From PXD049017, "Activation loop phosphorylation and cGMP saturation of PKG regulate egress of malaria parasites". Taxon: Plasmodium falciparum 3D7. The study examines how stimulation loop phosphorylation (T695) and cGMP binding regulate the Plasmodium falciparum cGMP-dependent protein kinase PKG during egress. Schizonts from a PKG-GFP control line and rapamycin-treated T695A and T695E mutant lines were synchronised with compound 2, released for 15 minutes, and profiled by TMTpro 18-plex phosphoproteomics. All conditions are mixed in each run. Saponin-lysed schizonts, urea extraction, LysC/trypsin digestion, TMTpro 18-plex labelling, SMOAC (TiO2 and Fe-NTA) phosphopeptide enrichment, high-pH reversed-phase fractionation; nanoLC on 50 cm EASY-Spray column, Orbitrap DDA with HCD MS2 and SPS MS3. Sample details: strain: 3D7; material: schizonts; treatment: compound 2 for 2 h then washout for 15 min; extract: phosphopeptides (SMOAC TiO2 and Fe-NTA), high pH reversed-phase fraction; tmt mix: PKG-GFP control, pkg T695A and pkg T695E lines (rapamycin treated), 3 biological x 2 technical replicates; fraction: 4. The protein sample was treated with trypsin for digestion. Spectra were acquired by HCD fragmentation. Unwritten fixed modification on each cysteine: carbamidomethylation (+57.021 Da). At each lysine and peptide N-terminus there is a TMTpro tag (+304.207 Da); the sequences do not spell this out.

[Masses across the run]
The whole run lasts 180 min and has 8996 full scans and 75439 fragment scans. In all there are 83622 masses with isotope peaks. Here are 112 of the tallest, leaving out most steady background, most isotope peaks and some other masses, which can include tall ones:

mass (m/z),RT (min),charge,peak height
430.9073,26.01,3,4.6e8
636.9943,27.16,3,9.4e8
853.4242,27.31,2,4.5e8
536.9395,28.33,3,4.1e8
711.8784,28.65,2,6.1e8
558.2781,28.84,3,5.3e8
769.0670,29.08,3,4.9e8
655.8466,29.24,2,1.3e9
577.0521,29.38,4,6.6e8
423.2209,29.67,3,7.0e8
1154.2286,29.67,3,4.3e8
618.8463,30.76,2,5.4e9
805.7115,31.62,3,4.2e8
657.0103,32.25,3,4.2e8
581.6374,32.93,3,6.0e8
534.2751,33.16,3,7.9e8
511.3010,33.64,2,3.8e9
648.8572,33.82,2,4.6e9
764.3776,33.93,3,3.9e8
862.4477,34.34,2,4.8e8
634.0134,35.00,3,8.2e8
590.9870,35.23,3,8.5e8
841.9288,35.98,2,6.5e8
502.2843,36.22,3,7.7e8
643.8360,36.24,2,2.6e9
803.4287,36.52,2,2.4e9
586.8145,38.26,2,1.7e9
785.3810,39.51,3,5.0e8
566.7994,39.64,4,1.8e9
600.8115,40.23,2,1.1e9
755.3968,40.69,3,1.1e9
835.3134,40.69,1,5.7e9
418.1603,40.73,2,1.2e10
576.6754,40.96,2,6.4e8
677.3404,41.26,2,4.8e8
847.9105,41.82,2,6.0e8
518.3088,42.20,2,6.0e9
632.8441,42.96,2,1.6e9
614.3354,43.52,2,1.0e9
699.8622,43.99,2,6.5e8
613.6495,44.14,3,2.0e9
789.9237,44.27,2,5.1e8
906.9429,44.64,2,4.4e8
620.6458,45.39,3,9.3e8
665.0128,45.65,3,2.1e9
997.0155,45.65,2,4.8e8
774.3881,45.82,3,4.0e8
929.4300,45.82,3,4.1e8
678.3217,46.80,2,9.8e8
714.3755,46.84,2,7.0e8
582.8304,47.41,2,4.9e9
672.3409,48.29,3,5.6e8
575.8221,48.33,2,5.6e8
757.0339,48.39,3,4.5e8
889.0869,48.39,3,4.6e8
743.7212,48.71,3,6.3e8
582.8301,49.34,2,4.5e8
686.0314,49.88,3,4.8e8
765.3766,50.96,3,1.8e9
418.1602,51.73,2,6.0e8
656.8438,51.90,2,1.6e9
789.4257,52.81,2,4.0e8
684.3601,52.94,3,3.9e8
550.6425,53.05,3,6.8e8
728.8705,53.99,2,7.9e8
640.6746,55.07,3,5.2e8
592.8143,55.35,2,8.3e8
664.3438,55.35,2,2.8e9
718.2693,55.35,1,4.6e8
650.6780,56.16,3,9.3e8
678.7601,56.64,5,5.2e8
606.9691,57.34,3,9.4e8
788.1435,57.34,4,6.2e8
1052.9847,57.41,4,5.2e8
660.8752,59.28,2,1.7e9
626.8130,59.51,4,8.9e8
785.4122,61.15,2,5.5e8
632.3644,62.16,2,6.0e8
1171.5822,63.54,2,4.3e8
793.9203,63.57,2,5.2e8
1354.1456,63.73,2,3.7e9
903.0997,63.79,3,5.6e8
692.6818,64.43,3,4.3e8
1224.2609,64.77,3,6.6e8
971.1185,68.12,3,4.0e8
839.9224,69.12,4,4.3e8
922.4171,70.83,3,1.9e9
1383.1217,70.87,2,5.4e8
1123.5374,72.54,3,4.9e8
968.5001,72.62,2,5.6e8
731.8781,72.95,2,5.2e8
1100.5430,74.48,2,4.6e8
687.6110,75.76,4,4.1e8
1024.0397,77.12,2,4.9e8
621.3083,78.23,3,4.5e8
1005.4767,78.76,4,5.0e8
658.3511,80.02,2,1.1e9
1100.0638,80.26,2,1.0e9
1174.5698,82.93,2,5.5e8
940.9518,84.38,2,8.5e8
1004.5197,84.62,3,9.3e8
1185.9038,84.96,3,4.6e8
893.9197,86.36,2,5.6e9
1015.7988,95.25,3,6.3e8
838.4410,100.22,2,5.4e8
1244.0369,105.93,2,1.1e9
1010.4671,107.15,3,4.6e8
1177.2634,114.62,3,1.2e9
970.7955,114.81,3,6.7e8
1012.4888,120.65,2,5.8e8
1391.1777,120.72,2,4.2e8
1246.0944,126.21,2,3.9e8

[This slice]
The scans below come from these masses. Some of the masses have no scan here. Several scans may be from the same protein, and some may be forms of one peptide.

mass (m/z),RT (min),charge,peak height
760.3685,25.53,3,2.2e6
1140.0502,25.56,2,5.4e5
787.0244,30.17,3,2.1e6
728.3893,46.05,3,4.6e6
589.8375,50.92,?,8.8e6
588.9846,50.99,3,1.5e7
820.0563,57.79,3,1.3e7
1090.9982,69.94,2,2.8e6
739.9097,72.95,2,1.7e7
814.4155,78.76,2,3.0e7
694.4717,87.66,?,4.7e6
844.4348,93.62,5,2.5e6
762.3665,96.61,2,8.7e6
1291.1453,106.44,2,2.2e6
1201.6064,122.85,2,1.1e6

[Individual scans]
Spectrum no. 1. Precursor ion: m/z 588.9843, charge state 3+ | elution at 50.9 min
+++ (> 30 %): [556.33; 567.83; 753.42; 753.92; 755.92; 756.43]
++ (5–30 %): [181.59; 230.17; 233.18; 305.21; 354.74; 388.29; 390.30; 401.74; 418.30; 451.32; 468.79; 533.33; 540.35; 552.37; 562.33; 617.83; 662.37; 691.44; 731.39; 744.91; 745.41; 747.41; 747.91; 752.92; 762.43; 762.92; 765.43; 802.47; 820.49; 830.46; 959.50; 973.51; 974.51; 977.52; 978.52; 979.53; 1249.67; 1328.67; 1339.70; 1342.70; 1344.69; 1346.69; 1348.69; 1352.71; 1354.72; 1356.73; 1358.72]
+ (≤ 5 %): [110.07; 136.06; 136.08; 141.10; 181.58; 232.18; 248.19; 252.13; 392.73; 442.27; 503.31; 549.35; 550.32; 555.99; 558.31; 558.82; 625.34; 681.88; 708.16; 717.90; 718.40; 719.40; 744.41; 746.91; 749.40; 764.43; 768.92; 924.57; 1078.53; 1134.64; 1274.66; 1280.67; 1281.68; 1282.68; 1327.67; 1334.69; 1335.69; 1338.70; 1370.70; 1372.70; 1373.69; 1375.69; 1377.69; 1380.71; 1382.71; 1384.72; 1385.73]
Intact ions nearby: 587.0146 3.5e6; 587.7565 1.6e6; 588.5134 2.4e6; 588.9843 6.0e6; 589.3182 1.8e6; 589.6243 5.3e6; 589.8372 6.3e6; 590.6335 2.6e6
Candidate: LDES[+79.9663]VERTK - confident
Protein: Inorganic anion exchanger, inorganic anion antiporter (PF3D7_1471200, Q8IKC7)
Peak annotations: cleaved tag at 305.21, y3^2+ at 354.74, a1 at 390.30, b1 at 418.30, y1 at 451.32, y5^2+ at 468.79, y6-H3PO4^2+ at 503.31, b2 at 533.33, y2 at 552.37, parent-H3PO4^3+ at 556.33, b7-H3PO4^2+ at 558.31, y7-H3PO4^2+ at 567.83, y8-H3PO4^2+ at 625.34, b3 at 662.37, y3-NH3 at 691.44, b4-H3PO4 at 731.39, y4-NH3 at 820.49, b5-H3PO4 at 830.46, b6-H3PO4 at 959.50, y7-H3PO4 at 1134.64, y8-H3PO4 at 1249.67

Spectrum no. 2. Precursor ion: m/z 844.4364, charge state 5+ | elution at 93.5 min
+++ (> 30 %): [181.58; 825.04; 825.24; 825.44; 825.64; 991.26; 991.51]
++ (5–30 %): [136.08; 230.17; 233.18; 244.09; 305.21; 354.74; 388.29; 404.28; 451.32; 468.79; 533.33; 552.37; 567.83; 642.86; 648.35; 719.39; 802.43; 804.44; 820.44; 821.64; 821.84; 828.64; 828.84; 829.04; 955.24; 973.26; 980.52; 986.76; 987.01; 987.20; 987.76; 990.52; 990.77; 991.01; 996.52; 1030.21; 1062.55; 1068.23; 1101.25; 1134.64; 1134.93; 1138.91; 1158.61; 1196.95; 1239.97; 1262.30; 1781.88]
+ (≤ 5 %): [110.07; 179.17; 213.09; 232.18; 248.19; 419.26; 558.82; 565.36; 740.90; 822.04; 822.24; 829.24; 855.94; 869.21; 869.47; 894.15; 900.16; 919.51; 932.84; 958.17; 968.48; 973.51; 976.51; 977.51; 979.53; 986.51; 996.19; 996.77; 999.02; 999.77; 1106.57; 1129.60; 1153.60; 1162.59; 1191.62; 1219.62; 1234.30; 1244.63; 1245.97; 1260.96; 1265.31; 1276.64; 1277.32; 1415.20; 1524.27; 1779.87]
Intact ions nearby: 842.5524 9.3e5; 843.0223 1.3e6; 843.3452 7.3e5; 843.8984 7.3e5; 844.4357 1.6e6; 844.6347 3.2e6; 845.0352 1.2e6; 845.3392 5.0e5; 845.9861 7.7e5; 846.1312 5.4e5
Compared with scan 1, this peptide measures about 2453.21 Da heavier. The peaks in common include that scan's y1, y2, y3^2+ and y5^2+.
Candidate: VEDATVNEYVERPEEFNKLDES[+79.9663]VERTK - confident
Protein: Inorganic anion exchanger, inorganic anion antiporter (PF3D7_1471200, Q8IKC7)
Peak annotations: immonium Y at 136.08, cleaved tag at 305.21, y3^2+ at 354.74, b1 at 404.28, y4^2+ at 419.26, y1 at 451.32, y5^2+ at 468.79, b2 at 533.33, y2 at 552.37, y7-H3PO4^2+ at 567.83, b3 at 648.35, b4 at 719.39, b5-H2O at 802.43, b5 at 820.44, b6 at 919.51, b14^2+ at 968.48, b20^3+ at 996.19, b20^3+ M+1 at 996.52, y7-H3PO4 at 1134.64, b8 at 1162.59

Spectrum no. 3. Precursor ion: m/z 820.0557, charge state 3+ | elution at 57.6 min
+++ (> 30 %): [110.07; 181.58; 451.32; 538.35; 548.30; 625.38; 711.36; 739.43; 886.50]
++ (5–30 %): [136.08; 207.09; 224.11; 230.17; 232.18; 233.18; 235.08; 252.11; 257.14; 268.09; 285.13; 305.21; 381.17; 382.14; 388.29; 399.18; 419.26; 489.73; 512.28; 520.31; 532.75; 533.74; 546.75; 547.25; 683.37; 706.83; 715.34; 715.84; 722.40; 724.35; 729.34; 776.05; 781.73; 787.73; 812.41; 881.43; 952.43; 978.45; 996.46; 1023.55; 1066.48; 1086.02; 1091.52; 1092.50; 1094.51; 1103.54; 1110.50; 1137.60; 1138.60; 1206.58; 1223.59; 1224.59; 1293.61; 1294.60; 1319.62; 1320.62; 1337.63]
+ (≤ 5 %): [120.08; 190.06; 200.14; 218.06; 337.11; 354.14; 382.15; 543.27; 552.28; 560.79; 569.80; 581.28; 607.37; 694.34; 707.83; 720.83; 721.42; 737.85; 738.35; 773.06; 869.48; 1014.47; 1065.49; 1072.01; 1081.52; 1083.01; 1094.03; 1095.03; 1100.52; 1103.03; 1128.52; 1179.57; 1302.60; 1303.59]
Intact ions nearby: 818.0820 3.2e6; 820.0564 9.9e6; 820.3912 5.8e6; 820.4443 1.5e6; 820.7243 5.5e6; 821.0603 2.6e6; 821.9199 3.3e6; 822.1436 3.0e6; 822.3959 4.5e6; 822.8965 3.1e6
Candidate: NEYTS[+79.9663]DNINHFNSSK - confident
Protein: Uncharacterized protein (PF3D7_1003000, Q8IK06)
Peak annotations: immonium H at 110.07, immonium F at 120.08, immonium Y at 136.08, int(NH-CO) at 224.11, int(NH) at 252.11, int(HF-CO) at 257.14, int(HF) at 285.13, cleaved tag at 305.21, int(NHF) at 399.18, b1 at 419.26, y1 at 451.32, y6^2+ at 512.28, a2 at 520.31, y2 at 538.35, b2 at 548.30, y7-NH3^2+ at 560.79, y3-H2O at 607.37, y3 at 625.38, a3 at 683.37, b3-NH3 at 694.34, b3 at 711.36, y4-H2O at 721.42, y4-NH3 at 722.40, b10-H3PO4^2+ at 737.85, b10-H3PO4^2+ M+1 at 738.35, y4 at 739.43, b4 at 812.41, b5-H3PO4 at 881.43, y5 at 886.50, b6-H3PO4 at 996.46, y6 at 1023.55, b7-H3PO4 at 1110.50, y7 at 1137.60, y7 M+1 at 1138.60, b8-H3PO4 at 1223.59, b8-H3PO4 M+1 at 1224.59, b9-H3PO4 at 1337.63

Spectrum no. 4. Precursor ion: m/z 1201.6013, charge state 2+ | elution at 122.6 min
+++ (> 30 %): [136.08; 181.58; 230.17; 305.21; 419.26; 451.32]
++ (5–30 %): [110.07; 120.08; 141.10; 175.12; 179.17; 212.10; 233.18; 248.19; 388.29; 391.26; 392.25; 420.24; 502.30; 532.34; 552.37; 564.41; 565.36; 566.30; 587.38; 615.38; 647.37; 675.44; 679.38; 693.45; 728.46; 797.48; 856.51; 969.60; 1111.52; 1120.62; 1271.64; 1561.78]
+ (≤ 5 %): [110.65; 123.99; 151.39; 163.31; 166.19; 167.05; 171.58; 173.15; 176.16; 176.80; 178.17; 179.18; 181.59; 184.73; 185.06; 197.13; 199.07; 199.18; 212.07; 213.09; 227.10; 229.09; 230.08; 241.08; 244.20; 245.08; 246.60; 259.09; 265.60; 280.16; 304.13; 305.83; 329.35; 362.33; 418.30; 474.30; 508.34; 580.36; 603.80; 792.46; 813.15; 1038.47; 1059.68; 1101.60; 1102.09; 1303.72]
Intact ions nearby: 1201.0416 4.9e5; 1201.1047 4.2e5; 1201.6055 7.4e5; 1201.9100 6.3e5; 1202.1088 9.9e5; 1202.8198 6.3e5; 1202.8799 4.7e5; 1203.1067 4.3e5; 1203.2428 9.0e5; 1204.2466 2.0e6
Candidate: NM[+15.9949]LLS[+79.9663]EESELYEIK - possible; alternatively NM[+15.9949]LLSEES[+79.9663]ELYEIK - possible
Same sequence; the site is what is uncertain.
Protein: Uncharacterized protein (PF3D7_1003000, Q8IK06)
Peak annotations (first sequence): immonium Y at 136.08, cleaved tag at 305.21, a1 at 391.26, b1 at 419.26, y1 at 451.32, b2-CH4SO at 502.30, y2 at 564.41, b2 at 566.30, b3-CH4SO at 615.38, y3-H2O at 675.44, b3 at 679.38, y3 at 693.45, b4-CH4SO at 728.46, b4 at 792.46, y4 at 856.51, y5 at 969.60

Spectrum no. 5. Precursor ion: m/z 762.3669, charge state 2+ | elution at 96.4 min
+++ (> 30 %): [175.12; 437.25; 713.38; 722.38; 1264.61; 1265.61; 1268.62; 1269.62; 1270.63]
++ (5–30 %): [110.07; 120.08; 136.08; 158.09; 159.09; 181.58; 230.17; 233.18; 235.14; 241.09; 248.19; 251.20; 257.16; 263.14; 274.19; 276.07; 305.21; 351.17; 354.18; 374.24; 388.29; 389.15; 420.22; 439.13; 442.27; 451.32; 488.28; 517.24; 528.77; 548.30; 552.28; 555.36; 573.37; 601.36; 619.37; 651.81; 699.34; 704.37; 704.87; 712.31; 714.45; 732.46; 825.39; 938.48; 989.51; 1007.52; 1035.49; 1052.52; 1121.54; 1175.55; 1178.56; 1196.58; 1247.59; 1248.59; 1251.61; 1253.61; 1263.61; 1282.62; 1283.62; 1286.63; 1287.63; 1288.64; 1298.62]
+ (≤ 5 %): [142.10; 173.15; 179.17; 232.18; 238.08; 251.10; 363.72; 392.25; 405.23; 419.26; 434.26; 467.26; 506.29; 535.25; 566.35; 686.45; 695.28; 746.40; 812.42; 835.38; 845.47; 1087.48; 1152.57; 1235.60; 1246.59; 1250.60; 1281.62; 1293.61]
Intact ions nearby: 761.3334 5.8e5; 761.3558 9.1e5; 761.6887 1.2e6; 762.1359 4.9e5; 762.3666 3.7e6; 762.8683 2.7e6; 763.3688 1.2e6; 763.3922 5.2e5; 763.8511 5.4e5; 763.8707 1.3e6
Candidate: S[+79.9663]NLICDYVR - confident
Protein: Inositol-3-phosphate synthase 1 (INO1, Q8I3Y8)
Peak annotations: immonium Y at 136.08, y1-NH3 at 158.09, y1 at 175.12, y2-NH3 at 257.16, y2 at 274.19, cleaved tag at 305.21, int(ICD) at 389.15, y3-NH3 at 420.22, y3 at 437.25, int(CDY) at 439.13, b2-H3PO4 at 488.28, y4-NH3 at 535.25, y4 at 552.28, b3-H3PO4 at 601.36, y5-NH3 at 695.28, b3 at 699.34, y5 at 712.31, parent-H3PO4^2+ at 713.38, b4-H3PO4 at 714.45, b4 at 812.42, y6 at 825.39, y7 at 938.48, b6-H3PO4 at 989.51, y8-NH3 at 1035.49, y8 at 1052.52, b6 at 1087.48, b7-H3PO4 at 1152.57

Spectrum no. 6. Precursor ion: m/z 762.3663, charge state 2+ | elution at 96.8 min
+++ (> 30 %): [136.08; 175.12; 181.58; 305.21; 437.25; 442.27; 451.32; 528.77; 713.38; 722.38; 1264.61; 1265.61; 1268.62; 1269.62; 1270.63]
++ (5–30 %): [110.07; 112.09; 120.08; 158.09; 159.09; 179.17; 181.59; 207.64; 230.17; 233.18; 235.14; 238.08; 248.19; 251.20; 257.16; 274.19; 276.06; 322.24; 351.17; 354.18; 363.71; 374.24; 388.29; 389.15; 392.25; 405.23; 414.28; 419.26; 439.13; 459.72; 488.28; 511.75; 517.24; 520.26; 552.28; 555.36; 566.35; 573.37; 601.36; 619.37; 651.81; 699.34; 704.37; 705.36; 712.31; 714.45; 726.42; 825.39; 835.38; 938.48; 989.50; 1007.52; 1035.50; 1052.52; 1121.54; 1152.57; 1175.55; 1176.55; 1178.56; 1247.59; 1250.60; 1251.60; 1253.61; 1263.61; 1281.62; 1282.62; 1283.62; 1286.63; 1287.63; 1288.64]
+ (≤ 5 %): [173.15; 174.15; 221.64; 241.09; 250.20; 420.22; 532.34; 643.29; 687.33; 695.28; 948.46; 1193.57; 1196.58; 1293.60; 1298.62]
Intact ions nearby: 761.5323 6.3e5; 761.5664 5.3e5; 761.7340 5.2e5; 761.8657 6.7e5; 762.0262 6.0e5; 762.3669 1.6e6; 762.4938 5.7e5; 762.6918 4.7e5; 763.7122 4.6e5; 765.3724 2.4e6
The same precursor as scan 5 and at about the same time. The peaks in common include that scan's y1, y2, y3, y4, y5, y6, y7 and y8.
Candidate: S[+79.9663]NLICDYVR - confident
Protein: Inositol-3-phosphate synthase 1 (INO1, Q8I3Y8)
Peak annotations: immonium R-NH3 at 112.09, immonium Y at 136.08, y1-NH3 at 158.09, y1 at 175.12, y2-NH3 at 257.16, y2 at 274.19, cleaved tag at 305.21, int(ICD) at 389.15, y3-NH3 at 420.22, y3 at 437.25, int(CDY) at 439.13, b2-H3PO4 at 488.28, y4 at 552.28, b3-H3PO4 at 601.36, y5-NH3 at 695.28, b3 at 699.34, y5 at 712.31, parent-H3PO4^2+ at 713.38, b4-H3PO4 at 714.45, y6 at 825.39, y7 at 938.48, b6-H3PO4 at 989.50, y8-NH3 at 1035.50, y8 at 1052.52, b7-H3PO4 at 1152.57

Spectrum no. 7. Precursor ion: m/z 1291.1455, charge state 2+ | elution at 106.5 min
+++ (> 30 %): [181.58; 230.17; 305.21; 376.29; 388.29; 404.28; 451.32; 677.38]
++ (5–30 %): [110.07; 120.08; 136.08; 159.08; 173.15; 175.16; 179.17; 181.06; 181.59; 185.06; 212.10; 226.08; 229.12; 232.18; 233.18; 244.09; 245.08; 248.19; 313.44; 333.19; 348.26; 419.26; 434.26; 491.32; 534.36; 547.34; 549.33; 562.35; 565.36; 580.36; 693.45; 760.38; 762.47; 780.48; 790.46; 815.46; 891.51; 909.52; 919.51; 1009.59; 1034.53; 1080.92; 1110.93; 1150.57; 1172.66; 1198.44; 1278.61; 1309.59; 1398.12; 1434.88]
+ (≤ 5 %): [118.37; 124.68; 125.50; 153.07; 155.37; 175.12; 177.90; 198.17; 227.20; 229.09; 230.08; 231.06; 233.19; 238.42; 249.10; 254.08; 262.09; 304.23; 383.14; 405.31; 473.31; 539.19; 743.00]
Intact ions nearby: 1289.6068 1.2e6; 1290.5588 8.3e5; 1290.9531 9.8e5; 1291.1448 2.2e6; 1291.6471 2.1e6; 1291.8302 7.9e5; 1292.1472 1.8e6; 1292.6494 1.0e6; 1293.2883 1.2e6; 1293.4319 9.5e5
Candidate: VSADIEDDCTYVESLEK - confident
Protein: Inositol-3-phosphate synthase 1 (INO1, Q8I3Y8)
Peak annotations: immonium Y at 136.08, int(SA) at 159.08, int(DI) at 229.12, int(DD) at 231.06, int(ED) at 245.08, int(CT) at 262.09, cleaved tag at 305.21, a1 at 376.29, b1 at 404.28, y1 at 451.32, b2-H2O at 473.31, b2 at 491.32, a3 at 534.36, b3 at 562.35, y2 at 580.36, b4 at 677.38, y3 at 693.45, y4-H2O at 762.47, y4 at 780.48, b5 at 790.46, y5-H2O at 891.51, y5 at 909.52, b6 at 919.51, b7 at 1034.53, b9 at 1309.59

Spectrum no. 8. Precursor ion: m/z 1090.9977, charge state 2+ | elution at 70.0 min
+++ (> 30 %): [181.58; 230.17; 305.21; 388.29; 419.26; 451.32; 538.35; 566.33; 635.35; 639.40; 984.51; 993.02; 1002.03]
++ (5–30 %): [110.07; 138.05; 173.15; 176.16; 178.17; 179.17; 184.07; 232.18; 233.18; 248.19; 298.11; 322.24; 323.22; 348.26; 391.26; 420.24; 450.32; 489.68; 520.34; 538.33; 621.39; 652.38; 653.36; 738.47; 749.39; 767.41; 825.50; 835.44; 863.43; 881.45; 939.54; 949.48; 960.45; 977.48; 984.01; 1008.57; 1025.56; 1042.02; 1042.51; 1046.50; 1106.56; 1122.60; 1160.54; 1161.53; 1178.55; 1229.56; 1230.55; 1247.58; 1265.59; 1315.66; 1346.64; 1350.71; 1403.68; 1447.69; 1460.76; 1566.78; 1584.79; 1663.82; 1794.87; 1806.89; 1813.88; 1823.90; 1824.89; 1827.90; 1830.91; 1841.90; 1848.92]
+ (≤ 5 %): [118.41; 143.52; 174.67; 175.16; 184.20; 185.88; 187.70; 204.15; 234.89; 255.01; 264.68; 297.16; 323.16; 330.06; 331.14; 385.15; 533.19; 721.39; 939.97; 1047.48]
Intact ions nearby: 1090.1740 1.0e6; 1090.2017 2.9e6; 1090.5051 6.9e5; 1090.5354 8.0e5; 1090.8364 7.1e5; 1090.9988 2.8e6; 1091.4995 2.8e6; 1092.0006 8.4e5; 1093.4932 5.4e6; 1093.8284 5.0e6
Candidate: NFS[+79.9663]NNNS[+79.9663]NSVTSK - confident
Protein: Uncharacterized protein (PF3D7_1003000, Q8IK06)
Peak annotations: cleaved tag at 305.21, a1 at 391.26, b1 at 419.26, y1 at 451.32, y2-H2O at 520.34, a2 at 538.33, y2 at 538.35, b2 at 566.33, y3-H2O at 621.39, b3-H3PO4 at 635.35, y3 at 639.40, y4 at 738.47, b4-H3PO4 at 749.39, y5 at 825.50, b5-H3PO4 at 863.43, y6 at 939.54, b6-H3PO4 at 977.48, y7-H3PO4 at 1008.57, parent-H3PO4^2+ at 1042.02, y8-H3PO4 at 1122.60, y10-H3PO4 at 1350.71

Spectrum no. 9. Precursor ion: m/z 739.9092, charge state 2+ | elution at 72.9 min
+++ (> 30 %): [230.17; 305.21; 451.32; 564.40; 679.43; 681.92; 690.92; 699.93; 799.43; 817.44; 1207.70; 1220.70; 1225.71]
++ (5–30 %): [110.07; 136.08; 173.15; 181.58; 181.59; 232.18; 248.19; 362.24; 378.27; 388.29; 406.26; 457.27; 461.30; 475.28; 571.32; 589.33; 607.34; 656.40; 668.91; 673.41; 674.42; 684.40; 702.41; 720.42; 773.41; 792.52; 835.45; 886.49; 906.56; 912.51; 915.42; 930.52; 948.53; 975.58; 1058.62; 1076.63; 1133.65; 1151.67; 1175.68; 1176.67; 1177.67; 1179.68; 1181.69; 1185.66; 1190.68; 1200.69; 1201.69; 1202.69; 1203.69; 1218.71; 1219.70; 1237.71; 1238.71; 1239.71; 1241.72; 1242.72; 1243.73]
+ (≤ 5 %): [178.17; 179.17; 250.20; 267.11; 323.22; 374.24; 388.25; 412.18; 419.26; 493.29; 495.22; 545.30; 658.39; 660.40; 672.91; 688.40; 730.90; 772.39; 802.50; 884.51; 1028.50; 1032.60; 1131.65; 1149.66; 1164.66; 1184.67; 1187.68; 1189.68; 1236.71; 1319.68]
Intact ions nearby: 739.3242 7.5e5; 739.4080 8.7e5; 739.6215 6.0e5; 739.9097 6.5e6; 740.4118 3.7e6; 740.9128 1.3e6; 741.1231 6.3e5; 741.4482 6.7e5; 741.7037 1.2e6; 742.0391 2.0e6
Candidate: TS[+79.9663]NLDIK - confident
Protein: Uncharacterized protein (PF3D7_1003000, Q8IK06)
Peak annotations: cleaved tag at 305.21, a1 at 378.27, y4-NH3^2+ at 388.25, b1 at 406.26, y1 at 451.32, b2-H3PO4 at 475.28, y2 at 564.40, b3-H3PO4 at 589.33, y3 at 679.43, parent-H3PO4^2+ at 690.92, b4-H3PO4 at 702.41, parent-H2O^2+ at 730.90, y4 at 792.52, b5-H3PO4 at 817.44, y5 at 906.56, b5 at 915.42, b6-H3PO4 at 930.52, y6-H3PO4 at 975.58, b6 at 1028.50

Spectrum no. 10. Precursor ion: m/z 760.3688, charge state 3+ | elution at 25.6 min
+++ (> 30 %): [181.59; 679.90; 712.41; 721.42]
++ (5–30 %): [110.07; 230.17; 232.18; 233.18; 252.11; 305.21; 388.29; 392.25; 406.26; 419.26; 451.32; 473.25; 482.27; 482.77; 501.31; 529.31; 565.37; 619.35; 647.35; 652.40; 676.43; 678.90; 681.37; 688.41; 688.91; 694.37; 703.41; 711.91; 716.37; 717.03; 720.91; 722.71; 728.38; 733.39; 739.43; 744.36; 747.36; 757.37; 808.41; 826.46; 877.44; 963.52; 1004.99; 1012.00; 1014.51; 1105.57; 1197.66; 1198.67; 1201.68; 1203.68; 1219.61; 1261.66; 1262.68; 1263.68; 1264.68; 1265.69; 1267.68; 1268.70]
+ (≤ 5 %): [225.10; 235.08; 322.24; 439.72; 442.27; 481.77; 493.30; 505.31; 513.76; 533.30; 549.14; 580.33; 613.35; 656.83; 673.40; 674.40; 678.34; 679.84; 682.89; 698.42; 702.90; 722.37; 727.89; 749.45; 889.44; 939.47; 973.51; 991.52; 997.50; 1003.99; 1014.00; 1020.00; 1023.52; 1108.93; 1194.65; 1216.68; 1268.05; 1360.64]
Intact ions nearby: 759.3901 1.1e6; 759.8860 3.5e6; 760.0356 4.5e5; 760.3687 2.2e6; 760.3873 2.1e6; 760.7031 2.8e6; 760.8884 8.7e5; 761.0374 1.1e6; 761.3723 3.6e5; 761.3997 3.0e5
Candidate: TSSNNS[+79.9663]LNNHSSSNK - confident
Protein: DnaJ protein, putative (PF3D7_0806500, Q8IAQ5)
Peak annotations: immonium H at 110.07, cleaved tag at 305.21, b1 at 406.26, y1 at 451.32, y6-H2O^2+ at 473.25, y6^2+ at 482.27, y6^2+ M+1 at 482.77, b2 at 493.30, y2 at 565.37, b3 at 580.33, y3 at 652.40, b10-H3PO4^2+ at 678.34, b4 at 694.37, y4-H2O at 721.42, y4 at 739.43, b5 at 808.41, y5 at 826.46, b6-H3PO4 at 877.44, y6 at 963.52

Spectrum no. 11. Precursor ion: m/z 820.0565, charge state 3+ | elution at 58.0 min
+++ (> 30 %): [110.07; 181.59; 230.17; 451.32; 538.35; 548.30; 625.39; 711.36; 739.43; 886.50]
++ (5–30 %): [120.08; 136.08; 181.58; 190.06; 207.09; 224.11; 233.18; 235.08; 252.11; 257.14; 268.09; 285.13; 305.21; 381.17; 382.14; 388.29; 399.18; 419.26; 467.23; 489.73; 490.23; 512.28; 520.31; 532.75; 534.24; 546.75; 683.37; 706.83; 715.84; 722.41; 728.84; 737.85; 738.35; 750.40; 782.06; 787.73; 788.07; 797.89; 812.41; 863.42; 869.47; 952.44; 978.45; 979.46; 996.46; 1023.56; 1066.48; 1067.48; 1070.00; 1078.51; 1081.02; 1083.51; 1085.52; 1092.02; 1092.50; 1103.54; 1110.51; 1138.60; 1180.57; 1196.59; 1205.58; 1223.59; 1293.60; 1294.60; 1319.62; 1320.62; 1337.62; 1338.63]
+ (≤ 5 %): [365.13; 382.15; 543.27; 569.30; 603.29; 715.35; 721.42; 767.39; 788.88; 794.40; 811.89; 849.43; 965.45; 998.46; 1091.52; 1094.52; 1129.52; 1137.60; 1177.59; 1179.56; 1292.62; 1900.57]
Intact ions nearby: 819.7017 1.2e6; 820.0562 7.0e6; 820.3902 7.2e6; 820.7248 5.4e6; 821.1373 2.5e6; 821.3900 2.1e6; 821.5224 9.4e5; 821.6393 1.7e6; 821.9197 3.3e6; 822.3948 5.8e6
Same precursor as scan 3 and at about the same time. The peaks in common include scan 3's y1, y2, y3, y4, y5, y6, y6^2+ and y7.
Candidate: NEYTS[+79.9663]DNINHFNSSK - probable
Protein: Uncharacterized protein (PF3D7_1003000, Q8IK06)
Peak annotations: immonium H at 110.07, immonium F at 120.08, immonium Y at 136.08, int(NH-CO) at 224.11, int(NH) at 252.11, int(HF-CO) at 257.14, int(HF) at 285.13, cleaved tag at 305.21, int(NHF) at 399.18, b1 at 419.26, y1 at 451.32, y6^2+ at 512.28, a2 at 520.31, y2 at 538.35, b2 at 548.30, y7^2+ at 569.30, y3 at 625.39, a3 at 683.37, b3 at 711.36, y4-H2O at 721.42, y4-NH3 at 722.41, b10-H3PO4^2+ at 737.85, b10-H3PO4^2+ M+1 at 738.35, y4 at 739.43, b4-H2O at 794.40, b4 at 812.41, y5-NH3 at 869.47, y5 at 886.50, b6-H3PO4 at 996.46, y6 at 1023.56, b7-H3PO4 at 1110.51, y7 at 1137.60, b8-H3PO4 at 1223.59, b9-H3PO4 at 1337.62, b9-H3PO4 M+1 at 1338.63

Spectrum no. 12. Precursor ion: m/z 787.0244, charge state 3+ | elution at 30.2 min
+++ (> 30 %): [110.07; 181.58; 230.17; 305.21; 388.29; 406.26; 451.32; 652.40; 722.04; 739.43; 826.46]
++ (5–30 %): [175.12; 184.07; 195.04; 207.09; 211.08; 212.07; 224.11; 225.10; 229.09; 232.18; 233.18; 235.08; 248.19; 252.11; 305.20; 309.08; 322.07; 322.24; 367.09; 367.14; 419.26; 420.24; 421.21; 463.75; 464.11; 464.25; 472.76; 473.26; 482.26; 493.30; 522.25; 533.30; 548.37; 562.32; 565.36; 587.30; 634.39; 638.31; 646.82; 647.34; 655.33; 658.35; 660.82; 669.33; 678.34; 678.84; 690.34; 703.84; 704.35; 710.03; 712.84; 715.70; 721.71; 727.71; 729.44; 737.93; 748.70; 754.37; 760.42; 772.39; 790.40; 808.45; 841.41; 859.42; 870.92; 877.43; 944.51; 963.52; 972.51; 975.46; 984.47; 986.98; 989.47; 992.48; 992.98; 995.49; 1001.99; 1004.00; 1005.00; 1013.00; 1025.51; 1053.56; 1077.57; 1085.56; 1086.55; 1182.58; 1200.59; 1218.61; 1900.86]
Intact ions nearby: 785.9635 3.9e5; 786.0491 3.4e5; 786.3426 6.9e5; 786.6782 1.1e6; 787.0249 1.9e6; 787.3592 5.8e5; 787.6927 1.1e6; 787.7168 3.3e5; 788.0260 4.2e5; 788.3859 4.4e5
Compared with scan 10, the neutral mass is about 79.97 Da heavier. The peaks in common include that scan's b2, y1, y2, y3, y4, y5, y6 and y6^2+.
Candidate: TSS[+79.9663]NNS[+79.9663]LNNHSSSNK - probable; alternatively TSS[+79.9663]NNSLNNHS[+79.9663]SSNK - unlikely
Same sequence; the site is what is uncertain.
Protein: DnaJ protein, putative (PF3D7_0806500, Q8IAQ5)
Peak annotations (first sequence): immonium H at 110.07, cleaved tag at 305.21, b1 at 406.26, y1 at 451.32, y6-H2O^2+ at 473.26, y6^2+ at 482.26, b2 at 493.30, b3-H3PO4 at 562.32, y2 at 565.36, y8-H2O^2+ at 587.30, y3-H2O at 634.39, y3 at 652.40, y4 at 739.43, parent-H3PO4^3+ at 754.37, b5-H3PO4 at 790.40, y5-H2O at 808.45, y5 at 826.46, y6 at 963.52, y7 at 1077.57

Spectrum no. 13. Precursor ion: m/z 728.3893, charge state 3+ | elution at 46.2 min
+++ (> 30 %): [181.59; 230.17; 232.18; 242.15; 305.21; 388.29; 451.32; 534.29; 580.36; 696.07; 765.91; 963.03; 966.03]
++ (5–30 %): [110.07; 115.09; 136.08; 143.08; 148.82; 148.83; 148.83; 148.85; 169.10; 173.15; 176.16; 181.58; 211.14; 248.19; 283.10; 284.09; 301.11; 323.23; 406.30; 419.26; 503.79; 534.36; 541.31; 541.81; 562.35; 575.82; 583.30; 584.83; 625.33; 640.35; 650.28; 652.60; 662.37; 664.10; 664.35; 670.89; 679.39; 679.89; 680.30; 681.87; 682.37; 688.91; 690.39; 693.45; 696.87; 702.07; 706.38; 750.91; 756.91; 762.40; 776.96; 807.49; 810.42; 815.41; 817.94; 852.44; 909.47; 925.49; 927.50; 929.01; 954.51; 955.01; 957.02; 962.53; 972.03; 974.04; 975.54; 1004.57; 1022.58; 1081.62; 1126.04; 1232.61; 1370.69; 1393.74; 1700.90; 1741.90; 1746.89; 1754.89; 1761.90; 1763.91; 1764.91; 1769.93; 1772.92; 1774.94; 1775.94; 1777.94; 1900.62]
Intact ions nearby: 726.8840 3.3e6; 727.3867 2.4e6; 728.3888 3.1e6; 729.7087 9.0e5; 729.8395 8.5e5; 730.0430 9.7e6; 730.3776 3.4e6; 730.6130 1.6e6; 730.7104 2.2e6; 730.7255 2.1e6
Candidate: NDKDS[+79.9663]QNIEK - confident
Protein: Uncharacterized protein (PF3D7_1003000, Q8IK06)
Peak annotations: cleaved tag at 305.21, b1 at 419.26, y1 at 451.32, b2 at 534.29, b4^2+ at 541.31, y2-H2O at 562.35, b5-H3PO4^2+ at 575.82, y2 at 580.36, y3 at 693.45, b7-H3PO4^2+ at 696.87, y4 at 807.49, b9-H3PO4^2+ at 817.94, y6-H3PO4 at 1004.57, b4 at 1081.62, y9-H2O at 1746.89, y9 at 1764.91

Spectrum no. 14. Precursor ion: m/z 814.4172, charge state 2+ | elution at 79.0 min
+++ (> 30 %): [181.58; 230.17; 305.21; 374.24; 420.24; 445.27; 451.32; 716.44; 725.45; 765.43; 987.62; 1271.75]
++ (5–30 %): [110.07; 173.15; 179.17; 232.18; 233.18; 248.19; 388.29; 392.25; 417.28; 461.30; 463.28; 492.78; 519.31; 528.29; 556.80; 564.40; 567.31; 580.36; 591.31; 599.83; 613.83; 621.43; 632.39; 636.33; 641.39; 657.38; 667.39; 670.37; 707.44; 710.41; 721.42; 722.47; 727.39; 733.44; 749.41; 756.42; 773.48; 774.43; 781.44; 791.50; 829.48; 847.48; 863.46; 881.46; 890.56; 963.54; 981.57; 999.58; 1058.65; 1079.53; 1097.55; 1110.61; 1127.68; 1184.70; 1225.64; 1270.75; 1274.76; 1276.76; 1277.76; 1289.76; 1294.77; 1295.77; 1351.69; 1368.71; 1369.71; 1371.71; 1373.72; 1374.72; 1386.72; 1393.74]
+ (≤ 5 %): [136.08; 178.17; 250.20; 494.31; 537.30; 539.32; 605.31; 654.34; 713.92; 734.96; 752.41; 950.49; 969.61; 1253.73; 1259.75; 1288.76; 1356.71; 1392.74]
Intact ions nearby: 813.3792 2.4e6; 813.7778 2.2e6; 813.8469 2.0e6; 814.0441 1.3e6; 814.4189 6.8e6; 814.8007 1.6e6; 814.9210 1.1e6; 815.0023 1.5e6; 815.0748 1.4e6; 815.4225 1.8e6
Candidate: DFS[+79.9663]LNSEK - probable
Protein: DnaJ protein, putative (PF3D7_0806500, Q8IAQ5)
Peak annotations: cleaved tag at 305.21, a1 at 392.25, b1 at 420.24, y1 at 451.32, a2 at 539.32, b2 at 567.31, y2 at 580.36, b3-H3PO4 at 636.33, y3 at 667.39, b4-H3PO4 at 749.41, parent-H3PO4^2+ at 765.43, y4 at 781.44, b5-H3PO4 at 863.46, b6-H3PO4 at 950.49, y6-H3PO4 at 963.54, b7-H3PO4 at 1079.53, y7-H3PO4 at 1110.61

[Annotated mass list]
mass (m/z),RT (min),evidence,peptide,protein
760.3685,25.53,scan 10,TSSNNS[+79.9663]LNNHSSSNK,"DnaJ protein, putative (Q8IAQ5)"
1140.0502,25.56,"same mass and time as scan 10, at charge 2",TSSNNS[+79.9663]LNNHSSSNK,"DnaJ protein, putative (Q8IAQ5)"
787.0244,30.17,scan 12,TSS[+79.9663]NNS[+79.9663]LNNHSSSNK (site uncertain),"DnaJ protein, putative (Q8IAQ5)"
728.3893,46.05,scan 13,NDKDS[+79.9663]QNIEK,Uncharacterized protein (Q8IK06)
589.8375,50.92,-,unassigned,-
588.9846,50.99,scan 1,LDES[+79.9663]VERTK,"Inorganic anion exchanger, inorganic anion antiporter (Q8IKC7)"
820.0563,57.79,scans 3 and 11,NEYTS[+79.9663]DNINHFNSSK,Uncharacterized protein (Q8IK06)
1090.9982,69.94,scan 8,NFS[+79.9663]NNNS[+79.9663]NSVTSK,Uncharacterized protein (Q8IK06)
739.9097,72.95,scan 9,TS[+79.9663]NLDIK,Uncharacterized protein (Q8IK06)
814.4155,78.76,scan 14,DFS[+79.9663]LNSEK,"DnaJ protein, putative (Q8IAQ5)"
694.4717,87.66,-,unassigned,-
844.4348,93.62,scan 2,VEDATVNEYVERPEEFNKLDES[+79.9663]VERTK,"Inorganic anion exchanger, inorganic anion antiporter (Q8IKC7)"
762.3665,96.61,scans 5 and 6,S[+79.9663]NLICDYVR,INO1
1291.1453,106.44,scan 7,VSADIEDDCTYVESLEK,INO1
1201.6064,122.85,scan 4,NM[+15.9949]LLS[+79.9663]EESELYEIK (site uncertain),Uncharacterized protein (Q8IK06)

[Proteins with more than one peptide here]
- Scans 1 and 2: 2 peptides of Inorganic anion exchanger, inorganic anion antiporter (PF3D7_1471200, Q8IKC7). These scans cover residues 7-33 of its 664 residues.
- Scans 3, 4, 8, 9, 11 and 13: 5 peptides of Uncharacterized protein (PF3D7_1003000, Q8IK06). These scans cover residues 468-482, 490-499, 778-791, 874-886 and 896-902 of its 1272 residues.
- Scans 5, 6 and 7: 2 peptides of Inositol-3-phosphate synthase 1 (INO1, Q8I3Y8). These scans cover residues 381-389 and 424-440 of its 604 residues.
- Scans 10, 12 and 14: 2 peptides of DnaJ protein, putative (PF3D7_0806500, Q8IAQ5). These scans cover residues 481-488 and 501-515 of its 675 residues.